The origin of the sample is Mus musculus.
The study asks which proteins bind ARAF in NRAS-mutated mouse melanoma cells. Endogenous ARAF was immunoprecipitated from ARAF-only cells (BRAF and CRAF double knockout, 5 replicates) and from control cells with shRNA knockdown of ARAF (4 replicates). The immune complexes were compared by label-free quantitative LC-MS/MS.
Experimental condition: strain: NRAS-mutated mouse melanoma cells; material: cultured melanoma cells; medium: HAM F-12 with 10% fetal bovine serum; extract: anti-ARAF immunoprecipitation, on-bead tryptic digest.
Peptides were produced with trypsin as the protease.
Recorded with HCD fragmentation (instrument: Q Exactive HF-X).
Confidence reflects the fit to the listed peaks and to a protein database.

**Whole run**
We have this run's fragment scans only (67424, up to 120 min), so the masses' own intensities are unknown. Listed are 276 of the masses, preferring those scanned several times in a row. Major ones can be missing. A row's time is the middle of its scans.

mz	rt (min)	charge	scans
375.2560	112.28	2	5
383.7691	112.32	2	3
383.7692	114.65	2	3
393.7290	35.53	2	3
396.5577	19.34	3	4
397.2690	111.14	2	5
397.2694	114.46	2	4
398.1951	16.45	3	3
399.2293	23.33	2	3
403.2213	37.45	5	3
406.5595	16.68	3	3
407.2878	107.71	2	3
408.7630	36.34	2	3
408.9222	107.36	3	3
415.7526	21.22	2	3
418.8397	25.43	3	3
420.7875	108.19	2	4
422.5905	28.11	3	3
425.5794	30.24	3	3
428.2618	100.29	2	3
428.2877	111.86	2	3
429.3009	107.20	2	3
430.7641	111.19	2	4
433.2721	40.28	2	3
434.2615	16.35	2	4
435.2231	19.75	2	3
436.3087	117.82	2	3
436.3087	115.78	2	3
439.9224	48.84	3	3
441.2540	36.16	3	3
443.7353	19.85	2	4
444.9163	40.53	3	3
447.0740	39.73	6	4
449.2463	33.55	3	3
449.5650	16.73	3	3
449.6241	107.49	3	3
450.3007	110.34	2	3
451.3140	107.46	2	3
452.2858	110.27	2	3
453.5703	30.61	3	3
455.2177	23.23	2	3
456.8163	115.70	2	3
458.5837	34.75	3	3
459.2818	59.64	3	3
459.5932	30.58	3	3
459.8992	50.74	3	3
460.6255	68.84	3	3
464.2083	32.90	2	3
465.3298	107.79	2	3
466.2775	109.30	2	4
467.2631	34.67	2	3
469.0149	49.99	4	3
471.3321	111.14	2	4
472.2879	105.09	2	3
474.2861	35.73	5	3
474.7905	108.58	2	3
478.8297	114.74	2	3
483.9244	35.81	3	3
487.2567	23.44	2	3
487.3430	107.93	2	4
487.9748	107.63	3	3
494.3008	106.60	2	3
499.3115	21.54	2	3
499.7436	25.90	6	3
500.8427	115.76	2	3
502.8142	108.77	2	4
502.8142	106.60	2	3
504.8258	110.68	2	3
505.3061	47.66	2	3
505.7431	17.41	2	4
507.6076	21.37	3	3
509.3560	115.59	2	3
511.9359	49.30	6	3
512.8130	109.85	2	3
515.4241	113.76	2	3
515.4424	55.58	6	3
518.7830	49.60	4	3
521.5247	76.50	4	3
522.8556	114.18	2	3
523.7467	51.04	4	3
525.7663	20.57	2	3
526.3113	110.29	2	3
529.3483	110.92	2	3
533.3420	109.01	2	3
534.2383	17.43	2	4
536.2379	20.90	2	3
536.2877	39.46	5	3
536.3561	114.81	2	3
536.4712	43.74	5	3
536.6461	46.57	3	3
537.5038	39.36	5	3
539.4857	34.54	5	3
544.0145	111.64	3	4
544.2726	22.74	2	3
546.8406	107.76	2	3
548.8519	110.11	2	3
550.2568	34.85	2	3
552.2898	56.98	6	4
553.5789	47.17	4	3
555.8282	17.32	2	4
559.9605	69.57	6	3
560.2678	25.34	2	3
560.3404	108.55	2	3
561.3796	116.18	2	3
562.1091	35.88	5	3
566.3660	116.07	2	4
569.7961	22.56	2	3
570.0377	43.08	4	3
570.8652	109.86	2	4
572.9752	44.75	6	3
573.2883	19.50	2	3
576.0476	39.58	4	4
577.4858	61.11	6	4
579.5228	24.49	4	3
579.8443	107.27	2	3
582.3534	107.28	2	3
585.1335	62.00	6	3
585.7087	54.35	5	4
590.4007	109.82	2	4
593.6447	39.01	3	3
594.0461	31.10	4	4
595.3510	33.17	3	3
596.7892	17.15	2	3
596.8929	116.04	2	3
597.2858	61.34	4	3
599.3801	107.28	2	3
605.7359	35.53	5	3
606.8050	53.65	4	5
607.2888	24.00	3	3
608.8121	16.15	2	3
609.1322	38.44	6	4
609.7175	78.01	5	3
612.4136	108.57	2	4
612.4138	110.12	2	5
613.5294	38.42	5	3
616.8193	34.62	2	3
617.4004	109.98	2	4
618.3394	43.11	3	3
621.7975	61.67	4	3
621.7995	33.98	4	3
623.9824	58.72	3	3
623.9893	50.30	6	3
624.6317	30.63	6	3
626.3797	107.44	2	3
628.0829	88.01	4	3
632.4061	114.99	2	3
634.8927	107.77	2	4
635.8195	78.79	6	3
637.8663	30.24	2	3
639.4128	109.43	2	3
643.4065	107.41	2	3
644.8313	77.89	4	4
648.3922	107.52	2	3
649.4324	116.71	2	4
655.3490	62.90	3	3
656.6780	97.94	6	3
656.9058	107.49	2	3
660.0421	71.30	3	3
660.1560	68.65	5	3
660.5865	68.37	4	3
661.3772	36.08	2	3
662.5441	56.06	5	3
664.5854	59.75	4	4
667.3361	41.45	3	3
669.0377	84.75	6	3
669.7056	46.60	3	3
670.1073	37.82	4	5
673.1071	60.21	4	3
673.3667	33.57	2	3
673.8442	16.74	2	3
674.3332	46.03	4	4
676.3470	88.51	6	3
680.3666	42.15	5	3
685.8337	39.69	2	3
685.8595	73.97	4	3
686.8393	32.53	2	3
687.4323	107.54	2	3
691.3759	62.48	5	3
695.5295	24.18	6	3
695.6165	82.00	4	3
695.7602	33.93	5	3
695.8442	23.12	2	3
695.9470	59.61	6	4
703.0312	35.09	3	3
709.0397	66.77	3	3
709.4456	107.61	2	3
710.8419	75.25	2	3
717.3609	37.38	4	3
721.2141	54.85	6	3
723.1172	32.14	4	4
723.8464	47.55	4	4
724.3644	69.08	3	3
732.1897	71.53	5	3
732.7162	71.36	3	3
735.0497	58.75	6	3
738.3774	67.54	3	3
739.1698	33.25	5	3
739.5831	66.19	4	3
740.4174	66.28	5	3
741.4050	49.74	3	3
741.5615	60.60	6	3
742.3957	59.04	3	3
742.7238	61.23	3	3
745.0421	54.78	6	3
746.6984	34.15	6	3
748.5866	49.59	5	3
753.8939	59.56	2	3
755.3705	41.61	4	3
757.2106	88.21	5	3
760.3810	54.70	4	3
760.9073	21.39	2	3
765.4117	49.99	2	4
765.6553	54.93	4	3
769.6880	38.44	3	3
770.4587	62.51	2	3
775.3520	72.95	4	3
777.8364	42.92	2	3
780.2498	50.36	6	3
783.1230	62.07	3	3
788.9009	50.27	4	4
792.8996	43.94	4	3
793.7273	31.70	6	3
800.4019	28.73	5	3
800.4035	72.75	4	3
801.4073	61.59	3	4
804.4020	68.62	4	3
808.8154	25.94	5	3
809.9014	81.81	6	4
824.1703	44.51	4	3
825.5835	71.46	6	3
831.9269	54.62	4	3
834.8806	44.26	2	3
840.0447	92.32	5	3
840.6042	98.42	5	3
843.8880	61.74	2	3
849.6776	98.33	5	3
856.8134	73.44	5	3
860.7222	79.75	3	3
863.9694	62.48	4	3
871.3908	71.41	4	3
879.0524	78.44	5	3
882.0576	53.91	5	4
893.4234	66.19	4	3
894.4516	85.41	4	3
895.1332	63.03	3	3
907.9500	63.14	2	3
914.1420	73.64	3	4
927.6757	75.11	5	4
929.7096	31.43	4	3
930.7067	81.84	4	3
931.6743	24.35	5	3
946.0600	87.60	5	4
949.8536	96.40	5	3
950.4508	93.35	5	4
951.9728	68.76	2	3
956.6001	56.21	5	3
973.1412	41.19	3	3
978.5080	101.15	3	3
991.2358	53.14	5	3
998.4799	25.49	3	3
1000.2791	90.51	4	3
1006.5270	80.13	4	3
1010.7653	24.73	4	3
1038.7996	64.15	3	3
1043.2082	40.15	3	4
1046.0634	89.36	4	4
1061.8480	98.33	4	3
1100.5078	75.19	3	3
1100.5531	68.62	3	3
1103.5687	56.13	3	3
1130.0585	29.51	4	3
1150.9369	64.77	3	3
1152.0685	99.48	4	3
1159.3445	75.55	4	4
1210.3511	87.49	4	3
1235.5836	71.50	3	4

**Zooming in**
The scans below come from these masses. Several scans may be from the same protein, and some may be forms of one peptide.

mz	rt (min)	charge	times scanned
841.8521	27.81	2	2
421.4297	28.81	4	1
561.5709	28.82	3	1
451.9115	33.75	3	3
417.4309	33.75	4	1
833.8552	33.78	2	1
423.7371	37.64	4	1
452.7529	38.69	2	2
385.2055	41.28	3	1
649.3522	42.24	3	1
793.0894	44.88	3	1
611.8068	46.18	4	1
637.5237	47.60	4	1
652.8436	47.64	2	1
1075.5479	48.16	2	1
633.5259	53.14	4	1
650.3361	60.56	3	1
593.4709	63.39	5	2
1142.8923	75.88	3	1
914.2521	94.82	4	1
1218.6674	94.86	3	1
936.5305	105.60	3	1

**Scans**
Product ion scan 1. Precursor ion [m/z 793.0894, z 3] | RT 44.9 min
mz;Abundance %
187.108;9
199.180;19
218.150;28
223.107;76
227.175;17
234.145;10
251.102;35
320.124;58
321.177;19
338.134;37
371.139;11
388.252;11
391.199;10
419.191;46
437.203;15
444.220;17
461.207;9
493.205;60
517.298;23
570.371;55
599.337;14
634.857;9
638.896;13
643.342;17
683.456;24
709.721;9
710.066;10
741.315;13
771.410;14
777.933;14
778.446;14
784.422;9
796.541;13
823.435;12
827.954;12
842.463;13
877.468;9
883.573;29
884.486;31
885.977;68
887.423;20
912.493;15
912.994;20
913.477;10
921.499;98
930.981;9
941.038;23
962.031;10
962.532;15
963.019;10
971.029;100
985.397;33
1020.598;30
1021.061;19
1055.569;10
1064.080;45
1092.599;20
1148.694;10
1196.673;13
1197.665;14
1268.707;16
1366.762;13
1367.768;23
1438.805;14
Matches: {"SYSVVASEYDKQHSILPARVK": "99%"}
Source protein: E3 ubiquitin-protein ligase MYCBP2 (Mycbp2, Q7TPH6)
Fragment assignments:
ion	m/z
int(SV)	187.108
int(IL-28)	199.180
a2	223.107
int(IL)	227.175
b2	251.102
b3-18	320.124
b3	338.134
b4-18	419.191
b4	437.203
y5	570.371
y11^2	638.896
y6	683.456
y19^3	709.721
y7	796.541
y14^2	842.463
y15-17^2	877.468
y8	883.573
y15^2	885.977
y16-18^2	912.493
y16-18^2 isotope	912.994
y16^2	921.499
y17-18^2	962.031
y17-18^2 isotope	962.532
y17^2	971.029
y19-17^2	1055.569
y19^2	1064.080
y10	1148.694

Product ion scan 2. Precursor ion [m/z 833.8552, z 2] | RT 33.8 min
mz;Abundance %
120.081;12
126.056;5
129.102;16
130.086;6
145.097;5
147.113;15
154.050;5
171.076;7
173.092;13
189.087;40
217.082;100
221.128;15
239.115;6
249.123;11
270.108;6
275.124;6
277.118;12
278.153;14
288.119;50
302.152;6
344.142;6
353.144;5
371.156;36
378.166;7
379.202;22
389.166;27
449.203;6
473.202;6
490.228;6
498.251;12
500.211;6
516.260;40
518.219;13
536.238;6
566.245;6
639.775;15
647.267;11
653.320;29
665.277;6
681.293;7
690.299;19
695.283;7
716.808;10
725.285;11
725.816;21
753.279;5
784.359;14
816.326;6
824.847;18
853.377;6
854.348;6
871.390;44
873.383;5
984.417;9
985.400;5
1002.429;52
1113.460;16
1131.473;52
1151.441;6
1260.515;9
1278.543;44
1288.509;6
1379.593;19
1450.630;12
Matches: {"SEATFEMSMHHTMK": "99%"}
Source protein: E3 ubiquitin-protein ligase MYCBP2 (Mycbp2, Q7TPH6)
Fragment assignments:
ion	m/z
imm(F)	120.081
y1-18	129.102
y1-17	130.086
int(AT-28)	145.097
y1	147.113
int(AT)	173.092
a2	189.087
b2	217.082
int(TF-28)	221.128
int(HT)	239.115
int(TF)	249.123
b3-18	270.108
int(HH)	275.124
int(FE)	277.118
y2	278.153
b3	288.119
b4-18	371.156
int(TFE)	378.166
y3	379.202
b4	389.166
int(EATF)	449.203
y4-18	498.251
y4	516.260
b5-18	518.219
b5	536.238
y9^2	566.245
y10^2	639.775
b6-18	647.267
y5	653.320
b6	665.277
y11-18^2	681.293
y11^2	690.299
b12^2	695.283
y12-18^2	716.808
y12^2	725.816
y6	784.359
parent-18^2	824.847
y7-18	853.377
y7	871.390
y8-18	984.417
y8-17	985.400
y8	1002.429
y9-18	1113.460
y9	1131.473
b10	1151.441
a11	1260.515
y10	1278.543
b11	1288.509
y11	1379.593
y12	1450.630

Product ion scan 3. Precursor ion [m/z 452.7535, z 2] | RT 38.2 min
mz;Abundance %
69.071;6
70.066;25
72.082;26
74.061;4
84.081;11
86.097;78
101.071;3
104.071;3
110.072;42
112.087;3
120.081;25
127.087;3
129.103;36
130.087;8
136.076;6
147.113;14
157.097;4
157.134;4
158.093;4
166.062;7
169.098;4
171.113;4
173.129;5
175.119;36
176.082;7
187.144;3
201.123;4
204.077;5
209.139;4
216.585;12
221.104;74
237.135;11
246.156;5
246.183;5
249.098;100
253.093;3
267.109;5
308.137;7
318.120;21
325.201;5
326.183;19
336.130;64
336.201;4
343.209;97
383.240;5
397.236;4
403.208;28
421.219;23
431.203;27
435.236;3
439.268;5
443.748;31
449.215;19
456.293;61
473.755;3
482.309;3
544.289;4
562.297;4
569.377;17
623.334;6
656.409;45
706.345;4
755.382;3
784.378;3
Matches: {"[-17.0265]-QHSILPAR": "99%"}
Source protein: E3 ubiquitin-protein ligase MYCBP2 (Mycbp2, Q7TPH6)
Fragment assignments:
ion	m/z
imm(P)	70.066
imm(L/I)	86.097
imm(Q)	101.071
imm(H)	110.072
imm(R-17)	112.087
y1-17	158.093
int(PA)	169.098
int(SI-28)	173.129
y1	175.119
int(SI)	201.123
a2	221.104
y2	246.156
b2	249.098
a3	308.137
b3-18	318.120
y3-18	325.201
y3-17	326.183
b3	336.130
y3	343.209
y7^2	397.236
a4	421.219
b4-18	431.203
y4-17	439.268
parent-18^2	443.748
b4	449.215
y4	456.293
b5-18	544.289
b5	562.297
y5	569.377
y6	656.409

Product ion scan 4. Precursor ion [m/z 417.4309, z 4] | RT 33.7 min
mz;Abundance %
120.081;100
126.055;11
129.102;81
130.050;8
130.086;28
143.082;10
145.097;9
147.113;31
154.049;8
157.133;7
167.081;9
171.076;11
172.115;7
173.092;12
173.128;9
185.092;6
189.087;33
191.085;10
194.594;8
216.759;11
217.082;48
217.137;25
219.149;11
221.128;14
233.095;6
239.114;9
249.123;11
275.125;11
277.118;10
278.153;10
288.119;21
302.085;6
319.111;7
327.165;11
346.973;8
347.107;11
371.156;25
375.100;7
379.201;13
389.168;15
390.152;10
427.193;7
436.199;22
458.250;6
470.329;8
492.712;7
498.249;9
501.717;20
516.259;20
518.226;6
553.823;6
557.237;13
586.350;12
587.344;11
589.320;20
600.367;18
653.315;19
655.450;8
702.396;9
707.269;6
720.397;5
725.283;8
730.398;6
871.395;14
Same neutral mass as scan 2, in a different charge state and at about the same time. Shared peaks include that scan's b3, b4, y1, y2, y3, y4, y5 and y7.
Matches: {"SEATFEMSMHHTMK": "99%"}
Source protein: E3 ubiquitin-protein ligase MYCBP2 (Mycbp2, Q7TPH6)
Fragment assignments:
ion	m/z
imm(F)	120.081
y1-18	129.102
y1-17	130.086
int(AT-28)	145.097
y1	147.113
int(AT)	173.092
a2	189.087
b2	217.082
int(TF-28)	221.128
int(TM)	233.095
int(HT)	239.114
int(TF)	249.123
int(HH)	275.125
int(FE)	277.118
y2	278.153
b3	288.119
y5^2	327.165
b4-18	371.156
y3	379.201
b4	389.168
y7-18^2	427.193
y7^2	436.199
y8-18^2	492.712
y4-18	498.249
y8^2	501.717
y4	516.259
b5-18	518.226
y9-18^2	557.237
y5	653.315
y7	871.395

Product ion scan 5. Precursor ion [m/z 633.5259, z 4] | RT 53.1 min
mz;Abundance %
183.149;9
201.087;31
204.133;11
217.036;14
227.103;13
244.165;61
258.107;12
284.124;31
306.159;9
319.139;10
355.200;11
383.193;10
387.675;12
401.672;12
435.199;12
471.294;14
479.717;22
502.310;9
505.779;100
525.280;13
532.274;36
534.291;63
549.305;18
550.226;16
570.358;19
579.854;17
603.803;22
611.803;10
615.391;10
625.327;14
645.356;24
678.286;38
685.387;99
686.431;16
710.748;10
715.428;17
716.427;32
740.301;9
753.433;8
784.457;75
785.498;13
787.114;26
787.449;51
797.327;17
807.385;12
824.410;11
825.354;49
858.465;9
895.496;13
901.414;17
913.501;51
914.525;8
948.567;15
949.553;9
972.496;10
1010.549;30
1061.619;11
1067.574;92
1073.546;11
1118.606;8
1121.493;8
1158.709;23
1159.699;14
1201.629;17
Matches: {"HHHENFVGYQDDNLFQDEMR": "90%"}
Source protein: E3 ubiquitin-protein ligase MYCBP2 (Mycbp2, Q7TPH6)
Fragment assignments:
ion	m/z
y2	306.159
b6^2	401.672
y3	435.199
b8^2	479.717
y4	550.226
y5	678.286
b12^2	740.301
b13^2	797.327
y6	825.354
b7	901.414
b9	1121.493

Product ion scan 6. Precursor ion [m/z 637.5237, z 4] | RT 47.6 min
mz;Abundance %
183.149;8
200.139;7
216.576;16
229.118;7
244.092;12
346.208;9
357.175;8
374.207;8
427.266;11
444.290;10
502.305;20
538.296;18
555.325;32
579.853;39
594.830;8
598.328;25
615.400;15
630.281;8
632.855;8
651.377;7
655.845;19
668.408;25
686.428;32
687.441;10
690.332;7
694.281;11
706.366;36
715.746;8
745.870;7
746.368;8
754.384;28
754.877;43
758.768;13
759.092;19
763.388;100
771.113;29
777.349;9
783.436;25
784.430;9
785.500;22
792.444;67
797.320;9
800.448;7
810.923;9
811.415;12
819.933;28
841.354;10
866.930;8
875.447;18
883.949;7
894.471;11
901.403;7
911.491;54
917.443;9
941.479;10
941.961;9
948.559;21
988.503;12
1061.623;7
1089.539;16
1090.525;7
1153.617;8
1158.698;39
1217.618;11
Compared with scan 5, this peptide measures about 15.99 Da heavier. Recurring here: scan 5's b7 and b13^2. Moved by the same mass: that scan's y5 to 694.281, y6 to 841.354.
Matches: {"HHHENFVGYQDDNLFQDEM[+15.9949]R": "60%", "none of these": "40%"}
Source protein: E3 ubiquitin-protein ligase MYCBP2 (Mycbp2, Q7TPH6), if the peptide is right
Fragment assignments:
ion	m/z
y5-64	630.281
y5	694.281
y6-64	777.349
b13^2	797.320
y6	841.354
b7	901.403
Likely co-fragmented peptide: KANLQIDQINTDLNLERSHAQK [z=4] - b2 200.139, y3 346.208, b4 427.266, b5 555.325, b6 668.408, b7 783.436, b8 911.491

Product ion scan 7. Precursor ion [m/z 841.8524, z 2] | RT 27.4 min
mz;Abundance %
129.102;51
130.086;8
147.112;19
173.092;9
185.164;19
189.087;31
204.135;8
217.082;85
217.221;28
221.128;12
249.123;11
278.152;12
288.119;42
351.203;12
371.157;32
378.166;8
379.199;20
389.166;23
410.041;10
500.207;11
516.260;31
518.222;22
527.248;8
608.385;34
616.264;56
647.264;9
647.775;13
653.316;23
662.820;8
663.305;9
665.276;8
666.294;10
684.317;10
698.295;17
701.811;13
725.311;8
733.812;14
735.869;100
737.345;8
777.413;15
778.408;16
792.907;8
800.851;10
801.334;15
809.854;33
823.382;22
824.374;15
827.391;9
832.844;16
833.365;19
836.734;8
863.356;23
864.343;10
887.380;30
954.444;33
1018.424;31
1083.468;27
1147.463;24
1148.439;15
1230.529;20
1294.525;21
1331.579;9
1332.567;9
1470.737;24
Relative to scan 2, this peptide measures about 15.99 Da heavier. The peaks in common include scan 2's b3, b4, b6, y1, y2, y3, y4 and y5. Moved by the same mass, divided by the ion's charge: that scan's y7 to 887.380, y8 to 1018.424, y9 to 1147.463, y10 to 1294.525, y10^2 to 647.775.
Matches: {"SEATFEMSM[+15.9949]HHTMK": "98%"}
Source protein: E3 ubiquitin-protein ligase MYCBP2 (Mycbp2, Q7TPH6)
Fragment assignments:
ion	m/z
y1-18	129.102
y1-17	130.086
y1	147.112
int(AT)	173.092
a2	189.087
b2	217.082
int(TF-28)	221.128
int(TF)	249.123
y2	278.152
b3	288.119
b4-18	371.157
int(TFE)	378.166
y3	379.199
b4	389.166
y4	516.260
b5-18	518.222
b6-18	647.264
y10^2	647.775
y5	653.316
b6	665.276
y11-64^2	666.294
y11^2	698.295
y12-64^2	701.811
y12^2	733.812
parent-64^2	809.854
y7-64	823.382
parent-18^2	832.844
y7	887.380
y8	1018.424
y9-64	1083.468
y9	1147.463
y10-64	1230.529
y10	1294.525
y11-64	1331.579

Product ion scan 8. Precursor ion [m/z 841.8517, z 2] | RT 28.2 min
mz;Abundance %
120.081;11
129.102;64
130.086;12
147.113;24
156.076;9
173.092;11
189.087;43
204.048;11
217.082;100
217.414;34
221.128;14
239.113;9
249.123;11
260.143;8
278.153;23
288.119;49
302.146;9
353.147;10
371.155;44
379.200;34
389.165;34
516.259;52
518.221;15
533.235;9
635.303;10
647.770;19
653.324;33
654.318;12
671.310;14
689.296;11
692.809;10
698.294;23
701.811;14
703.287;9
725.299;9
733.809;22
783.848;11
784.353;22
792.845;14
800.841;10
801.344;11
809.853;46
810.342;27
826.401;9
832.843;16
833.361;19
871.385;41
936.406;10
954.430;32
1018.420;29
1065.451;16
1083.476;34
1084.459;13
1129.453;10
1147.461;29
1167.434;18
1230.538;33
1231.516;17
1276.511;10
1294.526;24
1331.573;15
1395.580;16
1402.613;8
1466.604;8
Same precursor as scan 7. A modification may sit on another residue here, which would move the fragments between the two sites. Recurring here: that scan's y4, y5, y8, y9, y10, y10^2, y11^2 and y12^2.
Matches: {"SEATFEM[+15.9949]SMHHTMK": "99%"}
Source protein: E3 ubiquitin-protein ligase MYCBP2 (Mycbp2, Q7TPH6)
Fragment assignments:
ion	m/z
imm(F)	120.081
y1-18	129.102
y1-17	130.086
y1	147.113
int(AT)	173.092
a2	189.087
b2	217.082
int(TF-28)	221.128
int(HT)	239.113
int(TF)	249.123
y2-18	260.143
y2	278.153
b3	288.119
b4-18	371.155
y3	379.200
b4	389.165
y4	516.259
b5-18	518.221
y5-18	635.303
y10^2	647.770
y5	653.324
y11-18^2	689.296
y11^2	698.294
y12-64^2	701.811
b12^2	703.287
y12-17^2	725.299
y12^2	733.809
y6	784.353
parent-64^2	809.853
parent-18^2	832.843
y7	871.385
y8-64	954.430
y8	1018.420
y9-18	1129.453
y9	1147.461
b10	1167.434
y10-64	1230.538
y10-18	1276.511
y10	1294.526
y11-64	1331.573
y11	1395.580
y12-64	1402.613
y12	1466.604

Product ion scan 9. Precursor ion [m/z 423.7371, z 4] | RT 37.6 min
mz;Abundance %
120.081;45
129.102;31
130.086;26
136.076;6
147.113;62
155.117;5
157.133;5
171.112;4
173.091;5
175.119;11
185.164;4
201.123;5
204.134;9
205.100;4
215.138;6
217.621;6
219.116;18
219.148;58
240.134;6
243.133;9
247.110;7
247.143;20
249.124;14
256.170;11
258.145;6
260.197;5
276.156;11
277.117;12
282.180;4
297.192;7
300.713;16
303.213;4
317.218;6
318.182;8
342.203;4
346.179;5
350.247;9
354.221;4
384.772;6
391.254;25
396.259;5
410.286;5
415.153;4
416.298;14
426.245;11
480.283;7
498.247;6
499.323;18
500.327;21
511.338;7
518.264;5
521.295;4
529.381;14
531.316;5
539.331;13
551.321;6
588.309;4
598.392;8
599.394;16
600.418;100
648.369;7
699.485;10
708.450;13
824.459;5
Matches: {"TPRALPTMEAHQVIK": "90%"}
Source protein: E3 ubiquitin-protein ligase MYCBP2 (Mycbp2, Q7TPH6)
Fragment assignments:
ion	m/z
y1-18	129.102
y1-17	130.086
y1	147.113
a2	171.112
y2	260.197
b4	426.245
a5	511.338
b5	539.331
y7	824.459
Likely co-fragmented peptide: FVALLKR [z=2] - y1 175.119, b2 247.143, y2 303.213, b3 318.182, y3 416.298, y4 529.381, y5 600.418, y6 699.485

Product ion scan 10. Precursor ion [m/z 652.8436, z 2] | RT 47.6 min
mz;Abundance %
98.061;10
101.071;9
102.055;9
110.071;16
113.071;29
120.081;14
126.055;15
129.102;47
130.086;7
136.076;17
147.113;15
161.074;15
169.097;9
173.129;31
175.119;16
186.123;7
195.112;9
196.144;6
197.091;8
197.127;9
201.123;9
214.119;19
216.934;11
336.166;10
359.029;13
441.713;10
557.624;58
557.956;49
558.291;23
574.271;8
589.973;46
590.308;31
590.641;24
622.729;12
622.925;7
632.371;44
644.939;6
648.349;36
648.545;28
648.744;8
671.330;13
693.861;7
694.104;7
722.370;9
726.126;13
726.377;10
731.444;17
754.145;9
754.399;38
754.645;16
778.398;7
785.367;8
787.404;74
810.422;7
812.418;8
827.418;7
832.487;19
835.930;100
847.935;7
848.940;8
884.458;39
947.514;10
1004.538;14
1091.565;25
Matches: {"VNSGDTVGSSLLR": "90%"}
Source protein: E3 ubiquitin-protein ligase MYCBP2 (Mycbp2, Q7TPH6)
Fragment assignments:
ion	m/z
y1	175.119
a2	186.123
b2-17	197.091
b2	214.119
y6	632.371
y7	731.444
y8	832.487
y9	947.514
y10	1004.538
y11	1091.565

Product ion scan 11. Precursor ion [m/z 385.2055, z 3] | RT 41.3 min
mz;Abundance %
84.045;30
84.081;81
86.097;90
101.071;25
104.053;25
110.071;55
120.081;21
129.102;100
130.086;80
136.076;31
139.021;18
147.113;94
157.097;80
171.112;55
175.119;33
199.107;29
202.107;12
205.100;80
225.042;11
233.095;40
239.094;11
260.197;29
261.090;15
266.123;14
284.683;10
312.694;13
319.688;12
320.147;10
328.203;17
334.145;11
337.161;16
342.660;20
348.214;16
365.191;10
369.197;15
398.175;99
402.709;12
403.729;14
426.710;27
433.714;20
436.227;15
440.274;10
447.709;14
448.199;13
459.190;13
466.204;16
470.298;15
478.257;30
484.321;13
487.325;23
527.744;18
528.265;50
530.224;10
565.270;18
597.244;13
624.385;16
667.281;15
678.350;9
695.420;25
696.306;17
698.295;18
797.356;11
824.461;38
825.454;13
Compared with scan 9, this peptide measures about 538.32 Da lighter. The peaks in common include scan 9's y1, y2 and y7.
Matches: {"PTMEAHQVIK": "99%"}
Source protein: E3 ubiquitin-protein ligase MYCBP2 (Mycbp2, Q7TPH6)
Fragment assignments:
ion	m/z
imm(E-18)	84.045
imm(K-17)	84.081
imm(L/I)	86.097
imm(Q)	101.071
imm(M)	104.053
imm(H)	110.071
y1-18	129.102
y1-17	130.086
y1	147.113
a2	171.112
b2	199.107
int(TM-28)	205.100
int(TM)	233.095
y2	260.197
int(ME)	261.090
int(HQ)	266.123
y5^2	312.694
b6^2	334.145
int(AHQ)	337.161
y6^2	348.214
int(HQV)	365.191
b7^2	398.175
y7-18^2	403.729
int(AHQV)	436.227
b8^2	447.709
b4	459.190
int(EAHQ)	466.204
y4-17	470.298
y8^2	478.257
y4	487.325
b5	530.224
y5	624.385
b6	667.281
y6	695.420
y7	824.461

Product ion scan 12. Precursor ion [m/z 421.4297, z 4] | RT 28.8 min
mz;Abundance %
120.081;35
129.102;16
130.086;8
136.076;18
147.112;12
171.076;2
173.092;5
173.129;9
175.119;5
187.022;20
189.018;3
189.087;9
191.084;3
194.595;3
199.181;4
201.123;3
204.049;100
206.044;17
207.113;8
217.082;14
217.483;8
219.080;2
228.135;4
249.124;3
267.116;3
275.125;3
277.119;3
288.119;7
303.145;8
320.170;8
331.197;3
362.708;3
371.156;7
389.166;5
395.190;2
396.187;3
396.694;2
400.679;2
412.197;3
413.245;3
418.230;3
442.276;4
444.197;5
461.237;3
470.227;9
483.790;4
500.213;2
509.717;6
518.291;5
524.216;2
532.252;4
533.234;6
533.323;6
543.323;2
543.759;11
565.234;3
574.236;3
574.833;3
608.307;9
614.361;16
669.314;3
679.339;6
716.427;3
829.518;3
The same neutral mass as scan 7, in a different charge state. A modification may sit on another residue here, which would move the fragments between the two sites. Shared peaks include that scan's b2, b3, b4 and y1.
Matches: {"SEATFEMSMHHTM[+15.9949]K": "98%"}
Source protein: E3 ubiquitin-protein ligase MYCBP2 (Mycbp2, Q7TPH6)
Fragment assignments:
ion	m/z
imm(F)	120.081
y1-18	129.102
y1-17	130.086
y1	147.112
a2	189.087
b2	217.082
y2-17	277.119
b3	288.119
y3-64	331.197
b4-18	371.156
b4	389.166
y6^2	400.679
y7-64^2	412.197
y7^2	444.197
y8^2	509.717
y4	532.252
y9-18^2	565.234
y9^2	574.236
y5	669.314

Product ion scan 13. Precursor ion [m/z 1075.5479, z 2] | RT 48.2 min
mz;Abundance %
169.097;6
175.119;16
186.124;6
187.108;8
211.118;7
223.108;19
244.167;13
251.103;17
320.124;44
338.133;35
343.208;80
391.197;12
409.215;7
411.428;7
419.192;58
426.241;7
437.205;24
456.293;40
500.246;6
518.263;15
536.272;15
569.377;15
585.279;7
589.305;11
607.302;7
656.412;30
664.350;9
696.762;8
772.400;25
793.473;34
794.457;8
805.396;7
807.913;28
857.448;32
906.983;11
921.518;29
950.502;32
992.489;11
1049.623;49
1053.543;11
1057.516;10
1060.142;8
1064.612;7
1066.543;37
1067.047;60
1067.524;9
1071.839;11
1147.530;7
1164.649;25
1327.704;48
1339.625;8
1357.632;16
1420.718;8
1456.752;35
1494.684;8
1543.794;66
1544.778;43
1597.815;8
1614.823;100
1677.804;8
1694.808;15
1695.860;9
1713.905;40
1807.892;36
Compared with scan 1, this peptide measures about 227.17 Da lighter. Recurring here: scan 1's b2, b3 and b4. Moved by the same mass: scan 1's y5 to 343.208 (y3 here), y6 to 456.293 (y4 here), y7 to 569.377 (y5 here), y8 to 656.412 (y6 here), y10 to 921.518 (y8 here).
Matches: {"SYSVVASEYDKQHSILPAR": "99%"}
Source protein: E3 ubiquitin-protein ligase MYCBP2 (Mycbp2, Q7TPH6)
Fragment assignments:
ion	m/z
int(PA)	169.097
y1	175.119
int(SV)	187.108
a2	223.108
b2	251.103
b3-18	320.124
b3	338.133
y3	343.208
b4-18	419.192
b4	437.205
y4	456.293
b5-18	518.263
b5	536.272
y5	569.377
b6-18	589.305
b6	607.302
y6	656.412
y11^2	664.350
y13^2	772.400
y7	793.473
y14^2	807.913
y15^2	857.448
y16^2	906.983
y8	921.518
y17^2	950.502
y9	1049.623
parent-18^2	1066.543
parent-17^2	1067.047
y10	1164.649
y11	1327.704
b12-18	1339.625
b12	1357.632
y12	1456.752
b13	1494.684
y13	1543.794
y14-17	1597.815
y14	1614.823
b15-17	1677.804
b15	1694.808
y15-18	1695.860
y15	1713.905
b16	1807.892

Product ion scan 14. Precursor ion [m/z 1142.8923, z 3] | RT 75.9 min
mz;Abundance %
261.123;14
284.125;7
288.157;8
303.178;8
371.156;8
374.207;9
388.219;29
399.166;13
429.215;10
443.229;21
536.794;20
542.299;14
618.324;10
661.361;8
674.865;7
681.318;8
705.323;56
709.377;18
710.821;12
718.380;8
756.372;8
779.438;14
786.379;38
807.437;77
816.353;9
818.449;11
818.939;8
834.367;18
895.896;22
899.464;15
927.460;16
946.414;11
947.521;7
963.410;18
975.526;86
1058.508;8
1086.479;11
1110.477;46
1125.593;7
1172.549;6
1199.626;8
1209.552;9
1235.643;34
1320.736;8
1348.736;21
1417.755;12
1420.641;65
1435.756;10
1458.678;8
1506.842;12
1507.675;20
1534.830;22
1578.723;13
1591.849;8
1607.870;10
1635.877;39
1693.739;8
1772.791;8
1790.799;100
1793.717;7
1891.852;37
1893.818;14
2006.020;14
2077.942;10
Matches: {"YLRSTSVPAPYISVTPDASPNVFEEPESNMK at M+1": "99%"}
Source protein: E3 ubiquitin-protein ligase MYCBP2 (Mycbp2, Q7TPH6)
Fragment assignments:
ion	m/z
y2-17	261.123
int(PDA)	284.125
int(TSV)	288.157
int(PDAS)	371.156
int(PYI)	374.207
int(PAPY)	429.215
b10^2	536.794
int(PAPYI)	542.299
b11^2	618.324
int(PYISVT)	661.361
b12^2	674.865
y6	705.323
b13-18^2	709.377
y12^2	710.821
b13^2	718.380
a7	779.438
b7	807.437
y7-18	816.353
b15^2	818.449
y7	834.367
y16^2	895.896
y17^2	946.414
y8	963.410
b9	975.526
y9	1110.477
y10	1209.552
b11	1235.643
a12	1320.736
b12	1348.736
b13-18	1417.755
y12	1420.641
b13	1435.756
a14	1506.842
y13	1507.675
b14	1534.830
y14	1578.723
a15	1607.870
b15	1635.877
y15	1693.739
y16-18	1772.791
y16	1790.799
y17	1891.852
b19	2006.020
y19	2077.942

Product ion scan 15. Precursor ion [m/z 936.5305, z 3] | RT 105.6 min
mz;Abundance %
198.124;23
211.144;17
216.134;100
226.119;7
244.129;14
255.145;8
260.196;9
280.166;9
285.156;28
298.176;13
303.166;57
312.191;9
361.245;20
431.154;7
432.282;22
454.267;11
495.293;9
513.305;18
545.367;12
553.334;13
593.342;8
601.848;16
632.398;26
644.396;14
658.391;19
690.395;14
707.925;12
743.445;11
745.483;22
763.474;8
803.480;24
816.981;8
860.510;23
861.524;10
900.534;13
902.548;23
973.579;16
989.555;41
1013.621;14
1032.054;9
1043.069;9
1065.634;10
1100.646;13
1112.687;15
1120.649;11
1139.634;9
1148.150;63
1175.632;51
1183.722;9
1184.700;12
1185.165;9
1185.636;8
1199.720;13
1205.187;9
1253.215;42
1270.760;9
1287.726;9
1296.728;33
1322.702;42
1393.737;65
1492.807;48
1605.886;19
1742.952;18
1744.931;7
Matches: {"SKSPLPLTLQHLVAFWEDISLATIK": "99%"}
Source protein: E3 ubiquitin-protein ligase MYCBP2 (Mycbp2, Q7TPH6)
Fragment assignments:
ion	m/z
b2-18	198.124
int(PL)	211.144
b2	216.134
y2	260.196
int(SPL-18)	280.166
b3-18	285.156
int(SPL)	298.176
b3	303.166
int(PLT)	312.191
y3	361.245
int(WED)	431.154
y4	432.282
b5-18	495.293
b5	513.305
y5	545.367
int(PLTLQ)	553.334
b11-17^2	593.342
b11^2	601.848
y6	632.398
b12^2	658.391
int(PLTLQH)	690.395
b13^2	707.925
b14^2	743.445
y7	745.483
b15^2	816.981
y8	860.510
y9	989.555
b18^2	1032.054
y18^2	1043.069
b10	1065.634
y20-17^2	1139.634
y20^2	1148.150
y10	1175.632
y22^2	1253.215
y23-18^2	1287.726
y23^2	1296.728
y11	1322.702
y12	1393.737
y13	1492.807
y14	1605.886
y15	1742.952

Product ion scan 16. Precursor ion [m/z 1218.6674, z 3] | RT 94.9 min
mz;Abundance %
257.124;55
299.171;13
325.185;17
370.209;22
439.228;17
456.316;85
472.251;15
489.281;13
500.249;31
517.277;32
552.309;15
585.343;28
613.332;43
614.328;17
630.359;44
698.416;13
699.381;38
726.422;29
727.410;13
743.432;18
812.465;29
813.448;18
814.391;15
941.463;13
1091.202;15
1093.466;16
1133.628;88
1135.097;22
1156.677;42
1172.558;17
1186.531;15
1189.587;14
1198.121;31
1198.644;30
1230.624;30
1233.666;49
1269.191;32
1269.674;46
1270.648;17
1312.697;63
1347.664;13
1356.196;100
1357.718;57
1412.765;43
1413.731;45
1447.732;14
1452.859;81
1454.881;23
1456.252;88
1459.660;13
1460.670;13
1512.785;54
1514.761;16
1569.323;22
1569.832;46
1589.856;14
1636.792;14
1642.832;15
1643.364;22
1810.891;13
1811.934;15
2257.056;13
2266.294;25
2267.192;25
Matches: {"ANALFLLSLSSAAEPSILCYHPAKPFQSQLPIVK": "90%"}
Source protein: E3 ubiquitin-protein ligase MYCBP2 (Mycbp2, Q7TPH6)
Fragment assignments:
ion	m/z
b3	257.124
int(NAL)	299.171
b4	370.209
y4	456.316
a5	489.281
b5-17	500.249
b5	517.277
b6-17	613.332
b6	630.359
b7-17	726.422
b7	743.432
b8-18	812.465
b8-17	813.448
y20^2	1133.628
y10	1156.677
y22^2	1233.666
y23^2	1269.191
y24^2	1312.697
y25^2	1356.196
y26^2	1412.765
y27-17^2	1447.732
y13	1452.859
y27^2	1456.252
y28^2	1512.785

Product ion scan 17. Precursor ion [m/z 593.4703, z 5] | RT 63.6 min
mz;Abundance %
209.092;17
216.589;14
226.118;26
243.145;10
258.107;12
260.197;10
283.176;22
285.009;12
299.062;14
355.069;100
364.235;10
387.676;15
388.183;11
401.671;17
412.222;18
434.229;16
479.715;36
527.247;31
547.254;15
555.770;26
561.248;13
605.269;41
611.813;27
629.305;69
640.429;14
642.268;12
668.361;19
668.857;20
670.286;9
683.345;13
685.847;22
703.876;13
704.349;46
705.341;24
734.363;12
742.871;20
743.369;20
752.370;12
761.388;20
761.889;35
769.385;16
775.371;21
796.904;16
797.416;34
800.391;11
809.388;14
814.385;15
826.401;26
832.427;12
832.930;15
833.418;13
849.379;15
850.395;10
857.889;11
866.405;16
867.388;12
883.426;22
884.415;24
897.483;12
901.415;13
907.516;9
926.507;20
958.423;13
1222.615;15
Compared with scan 5, this peptide measures about 432.24 Da heavier. The peaks in common include that scan's b6^2, b7 and b8^2.
Matches: {"HHHENFVGYQDDNLFQDEMRYLR": "99%"}
Source protein: E3 ubiquitin-protein ligase MYCBP2 (Mycbp2, Q7TPH6)
Fragment assignments:
ion	m/z
b6^2	401.671
y6^2	434.229
b8^2	479.715
y8-17^2	547.254
y8^2	555.770
b9^2	561.248
y9^2	629.305
y10^2	685.847
y11-17^2	734.363
y11^2	742.871
y11^2 isotope	743.369
y12^2	800.391
y13-17^2	849.379
y13^2	857.889
b7	901.415
b8	958.423

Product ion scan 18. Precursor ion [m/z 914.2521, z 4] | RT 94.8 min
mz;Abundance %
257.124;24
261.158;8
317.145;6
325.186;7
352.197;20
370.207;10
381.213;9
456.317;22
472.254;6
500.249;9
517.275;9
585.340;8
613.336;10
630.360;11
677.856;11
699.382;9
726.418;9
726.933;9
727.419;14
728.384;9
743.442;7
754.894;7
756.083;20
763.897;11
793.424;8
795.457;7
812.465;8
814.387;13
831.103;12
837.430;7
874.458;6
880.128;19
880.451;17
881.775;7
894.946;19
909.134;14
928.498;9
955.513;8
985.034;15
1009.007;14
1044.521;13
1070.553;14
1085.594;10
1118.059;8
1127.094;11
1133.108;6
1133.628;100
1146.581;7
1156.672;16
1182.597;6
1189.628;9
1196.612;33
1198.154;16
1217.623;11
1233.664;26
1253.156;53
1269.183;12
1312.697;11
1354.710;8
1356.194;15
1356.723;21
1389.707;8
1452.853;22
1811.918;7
Same neutral mass as scan 16, in a different charge state and at about the same time. Recurring here: that scan's y4, y10, y13, y20^2, y22^2, y23^2, y24^2 and y25^2.
Matches: {"ANALFLLSLSSAAEPSILCYHPAKPFQSQLPIVK": "98%"}
Source protein: E3 ubiquitin-protein ligase MYCBP2 (Mycbp2, Q7TPH6)
Fragment assignments:
ion	m/z
b3	257.124
int(LF)	261.158
int(SSAA)	317.145
b4-18	352.197
b4	370.207
y4	456.317
b5-17	500.249
b5	517.275
b6-17	613.336
b6	630.360
b7-17	726.418
y13^2	726.933
b7	743.442
y20^3	756.083
y14^2	795.457
b8-18	812.465
y16^2	928.498
y17^2	985.034
y20^2	1133.628
y10	1156.672
y21-17^2	1189.628
y21^2	1198.154
y22^2	1233.664
y23^2	1269.183
y24^2	1312.697
y25^2	1356.194
y13	1452.853

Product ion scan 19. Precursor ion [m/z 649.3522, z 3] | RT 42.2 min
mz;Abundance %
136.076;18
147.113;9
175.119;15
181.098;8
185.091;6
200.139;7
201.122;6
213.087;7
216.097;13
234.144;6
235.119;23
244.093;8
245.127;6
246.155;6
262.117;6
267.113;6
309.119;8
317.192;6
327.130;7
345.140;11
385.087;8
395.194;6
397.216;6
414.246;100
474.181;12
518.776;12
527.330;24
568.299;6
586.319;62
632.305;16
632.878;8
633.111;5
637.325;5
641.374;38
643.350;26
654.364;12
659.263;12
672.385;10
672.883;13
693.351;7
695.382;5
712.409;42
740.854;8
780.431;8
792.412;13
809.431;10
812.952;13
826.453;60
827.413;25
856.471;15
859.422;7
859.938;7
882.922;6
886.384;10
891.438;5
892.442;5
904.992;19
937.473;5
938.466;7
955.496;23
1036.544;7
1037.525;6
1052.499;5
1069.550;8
Matches: {"HPSPELSRLISAHSSLSK": "90%"}
Source protein: E3 ubiquitin-protein ligase MYCBP2 (Mycbp2, Q7TPH6)
Fragment assignments:
ion	m/z
y1	147.113
y2	234.144
b2	235.119
parent-18^3	643.350
y15^2	812.952
y16^2	856.471
y17^2	904.992

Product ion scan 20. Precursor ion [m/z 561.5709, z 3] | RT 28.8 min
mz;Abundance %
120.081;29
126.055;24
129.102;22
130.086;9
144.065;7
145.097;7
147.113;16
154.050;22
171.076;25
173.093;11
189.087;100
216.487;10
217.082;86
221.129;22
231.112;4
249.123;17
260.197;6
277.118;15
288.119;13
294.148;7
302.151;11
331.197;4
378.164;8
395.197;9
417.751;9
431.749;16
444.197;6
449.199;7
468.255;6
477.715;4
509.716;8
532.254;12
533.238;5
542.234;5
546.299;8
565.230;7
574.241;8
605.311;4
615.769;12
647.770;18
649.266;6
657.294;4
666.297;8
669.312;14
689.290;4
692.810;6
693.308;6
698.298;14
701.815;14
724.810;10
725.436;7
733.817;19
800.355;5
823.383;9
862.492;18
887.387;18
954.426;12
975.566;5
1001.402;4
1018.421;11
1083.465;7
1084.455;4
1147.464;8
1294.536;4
Same neutral mass as scan 7, at another charge. A modification may sit on another residue here, which would move the fragments between the two sites. The peaks in common include scan 7's y1, y7, y8, y9, y10, y10^2, y11^2 and y12^2.
Matches: {"SEATFEMSMHHTM[+15.9949]K": "99%"}
Source protein: E3 ubiquitin-protein ligase MYCBP2 (Mycbp2, Q7TPH6)
Fragment assignments:
ion	m/z
imm(F)	120.081
y1-18	129.102
y1-17	130.086
int(AT-28)	145.097
y1	147.113
int(AT)	173.093
a2	189.087
b2	217.082
int(TF-28)	221.129
int(TF-18)	231.112
int(TF)	249.123
y2-17	277.118
b3	288.119
y2	294.148
y3-64	331.197
y3-17	378.164
y3	395.197
y7^2	444.197
y4-64	468.255
y8-64^2	477.715
y8^2	509.716
y4	532.254
y9-18^2	565.230
y9^2	574.241
y5-64	605.311
y10-64^2	615.769
y10^2	647.770
y11-64^2	666.297
y5	669.312
y11-18^2	689.290
y11^2	698.298
y12-64^2	701.815
y12-18^2	724.810
y12^2	733.817
y6	800.355
y7-64	823.383
y7	887.387
y8-64	954.426
y8-17	1001.402
y8	1018.421
y9-64	1083.465
y9	1147.464
y10	1294.536

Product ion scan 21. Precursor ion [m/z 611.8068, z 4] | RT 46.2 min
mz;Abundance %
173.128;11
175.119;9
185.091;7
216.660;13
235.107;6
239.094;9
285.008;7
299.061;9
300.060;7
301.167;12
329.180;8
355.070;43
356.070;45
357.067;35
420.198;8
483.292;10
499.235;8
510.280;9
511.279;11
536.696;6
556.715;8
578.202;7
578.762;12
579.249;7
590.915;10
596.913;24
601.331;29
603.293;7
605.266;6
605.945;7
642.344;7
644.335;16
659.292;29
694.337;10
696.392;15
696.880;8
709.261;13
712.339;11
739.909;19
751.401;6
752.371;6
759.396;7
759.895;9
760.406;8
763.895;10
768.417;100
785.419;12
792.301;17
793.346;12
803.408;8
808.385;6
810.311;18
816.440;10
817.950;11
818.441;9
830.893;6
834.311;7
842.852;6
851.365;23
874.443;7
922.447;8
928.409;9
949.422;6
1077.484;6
Matches: {"RVNS[+79.9663]GDTVGSSLLRHPSPELSR": "80%", "none of these": "20%"}
Source protein: E3 ubiquitin-protein ligase MYCBP2 (Mycbp2, Q7TPH6), if the peptide is right
Fragment assignments:
ion	m/z
y1	175.119
y5^2	301.167
y5	601.331
y12^2	696.392
b6	709.261
b7-98	712.339
y13^2	739.909
y14-17^2	759.895
y14^2	768.417
y7	785.419
b7-18	792.301
b7	810.311
y15^2	817.950
b17^2	922.447

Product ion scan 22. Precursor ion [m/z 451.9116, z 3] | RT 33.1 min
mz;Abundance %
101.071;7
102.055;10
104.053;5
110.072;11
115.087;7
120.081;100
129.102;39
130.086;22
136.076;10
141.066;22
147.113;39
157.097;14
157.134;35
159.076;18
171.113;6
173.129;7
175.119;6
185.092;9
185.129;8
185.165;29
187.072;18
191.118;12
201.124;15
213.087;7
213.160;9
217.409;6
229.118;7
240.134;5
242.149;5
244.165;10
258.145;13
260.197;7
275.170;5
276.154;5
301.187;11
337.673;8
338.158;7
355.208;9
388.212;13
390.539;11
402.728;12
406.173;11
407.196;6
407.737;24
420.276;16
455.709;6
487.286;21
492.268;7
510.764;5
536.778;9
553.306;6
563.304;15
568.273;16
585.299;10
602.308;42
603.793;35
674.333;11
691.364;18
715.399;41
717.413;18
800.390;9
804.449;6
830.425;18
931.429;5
Matches: {"ALPTM[+15.9949]EAHQVIK": "90%"}
Source protein: E3 ubiquitin-protein ligase MYCBP2 (Mycbp2, Q7TPH6)
Fragment assignments:
ion	m/z
imm(Q)	101.071
imm(E)	102.055
imm(M)	104.053
imm(H)	110.072
y1-18	129.102
y1-17	130.086
y1	147.113
a2	157.134
b2	185.129
y4^2	244.165
y2	260.197
y10^3	390.539
y9^2	536.778
y10-64^2	553.306
y10^2	585.299

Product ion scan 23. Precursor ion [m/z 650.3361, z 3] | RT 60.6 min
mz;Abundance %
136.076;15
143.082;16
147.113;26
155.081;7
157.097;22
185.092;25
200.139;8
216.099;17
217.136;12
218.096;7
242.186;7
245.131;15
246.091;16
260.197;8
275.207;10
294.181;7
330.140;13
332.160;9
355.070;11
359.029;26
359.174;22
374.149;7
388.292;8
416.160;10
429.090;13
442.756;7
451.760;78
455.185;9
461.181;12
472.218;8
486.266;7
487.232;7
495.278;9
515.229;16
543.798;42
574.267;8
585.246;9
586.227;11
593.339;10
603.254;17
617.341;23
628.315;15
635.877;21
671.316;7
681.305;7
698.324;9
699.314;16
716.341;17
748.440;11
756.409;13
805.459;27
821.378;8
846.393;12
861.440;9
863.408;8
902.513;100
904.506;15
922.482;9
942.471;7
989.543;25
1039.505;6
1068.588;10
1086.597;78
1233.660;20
Matches: {"AASQNMIFPSPGSCAVLKK": "99%"}
Source protein: E3 ubiquitin-protein ligase MYCBP2 (Mycbp2, Q7TPH6)
Fragment assignments:
ion	m/z
b2	143.082
y1	147.113
int(PG)	155.081
int(PS-28)	157.097
int(PS)	185.092
int(SQ)	216.099
int(MI-28)	217.136
int(NM-28)	218.096
int(LK)	242.186
int(MI)	245.131
int(NM)	246.091
y2	275.207
int(SQN)	330.140
int(FPS)	332.160
int(NMI)	359.174
int(QNM)	374.149
y3	388.292
int(PGSCA)	416.160
y9-18^2	442.756
y9^2	451.760
b5-17	455.185
int(SQNM)	461.181
b5	472.218
y10-18^2	486.266
int(QNMI)	487.232
y10^2	495.278
int(PGSCAV)	515.229
y11^2	543.798
b6-18	585.246
b6-17	586.227
b6	603.254
y12^2	617.341
b7-18	698.324
b7-17	699.314
b7	716.341
y7	748.440
y8	805.459
b8	863.408
y9	902.513
y10	989.543
y11-18	1068.588
y11	1086.597
y12	1233.660

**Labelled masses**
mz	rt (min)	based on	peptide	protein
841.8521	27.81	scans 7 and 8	SEATFEM[+15.9949]SMHHTMK	Mycbp2
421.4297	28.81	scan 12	SEATFEMSMHHTM[+15.9949]K	Mycbp2
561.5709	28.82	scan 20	SEATFEMSMHHTM[+15.9949]K	Mycbp2
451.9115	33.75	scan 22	ALPTM[+15.9949]EAHQVIK	Mycbp2
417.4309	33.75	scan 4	SEATFEMSMHHTMK	Mycbp2
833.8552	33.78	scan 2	SEATFEMSMHHTMK	Mycbp2
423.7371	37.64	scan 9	TPRALPTMEAHQVIK	Mycbp2
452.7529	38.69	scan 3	[-17.0265]-QHSILPAR	Mycbp2
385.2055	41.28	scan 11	PTMEAHQVIK	Mycbp2
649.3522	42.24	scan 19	HPSPELSRLISAHSSLSK	Mycbp2
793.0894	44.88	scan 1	SYSVVASEYDKQHSILPARVK	Mycbp2
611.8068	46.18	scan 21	RVNS[+79.9663]GDTVGSSLLRHPSPELSR (uncertain)	Mycbp2, if the peptide is right
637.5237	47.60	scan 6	HHHENFVGYQDDNLFQDEM[+15.9949]R (uncertain)	Mycbp2, if the peptide is right
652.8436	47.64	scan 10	VNSGDTVGSSLLR	Mycbp2
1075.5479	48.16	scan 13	SYSVVASEYDKQHSILPAR	Mycbp2
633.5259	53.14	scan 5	HHHENFVGYQDDNLFQDEMR	Mycbp2
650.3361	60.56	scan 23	AASQNMIFPSPGSCAVLKK	Mycbp2
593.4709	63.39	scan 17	HHHENFVGYQDDNLFQDEMRYLR	Mycbp2
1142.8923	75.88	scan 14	YLRSTSVPAPYISVTPDASPNVFEEPESNMK at M+1	Mycbp2
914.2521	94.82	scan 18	ANALFLLSLSSAAEPSILCYHPAKPFQSQLPIVK	Mycbp2
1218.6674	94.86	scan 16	ANALFLLSLSSAAEPSILCYHPAKPFQSQLPIVK	Mycbp2
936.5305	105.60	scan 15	SKSPLPLTLQHLVAFWEDISLATIK	Mycbp2

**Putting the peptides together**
- Scans 1, 2, 3, 4, 5, 7, 8, 9, 10, 11, 12, 13, 14, 15, 16, 17, 18, 19, 20, 22 and 23: 15 peptides of E3 ubiquitin-protein ligase MYCBP2 (Mycbp2, Q7TPH6). These scans cover residues 3210-3267, 3403-3451, 3473-3523, 3548-3568 and 3575-3605 of its 4749 residues. Scans 6 and 21 may belong here too.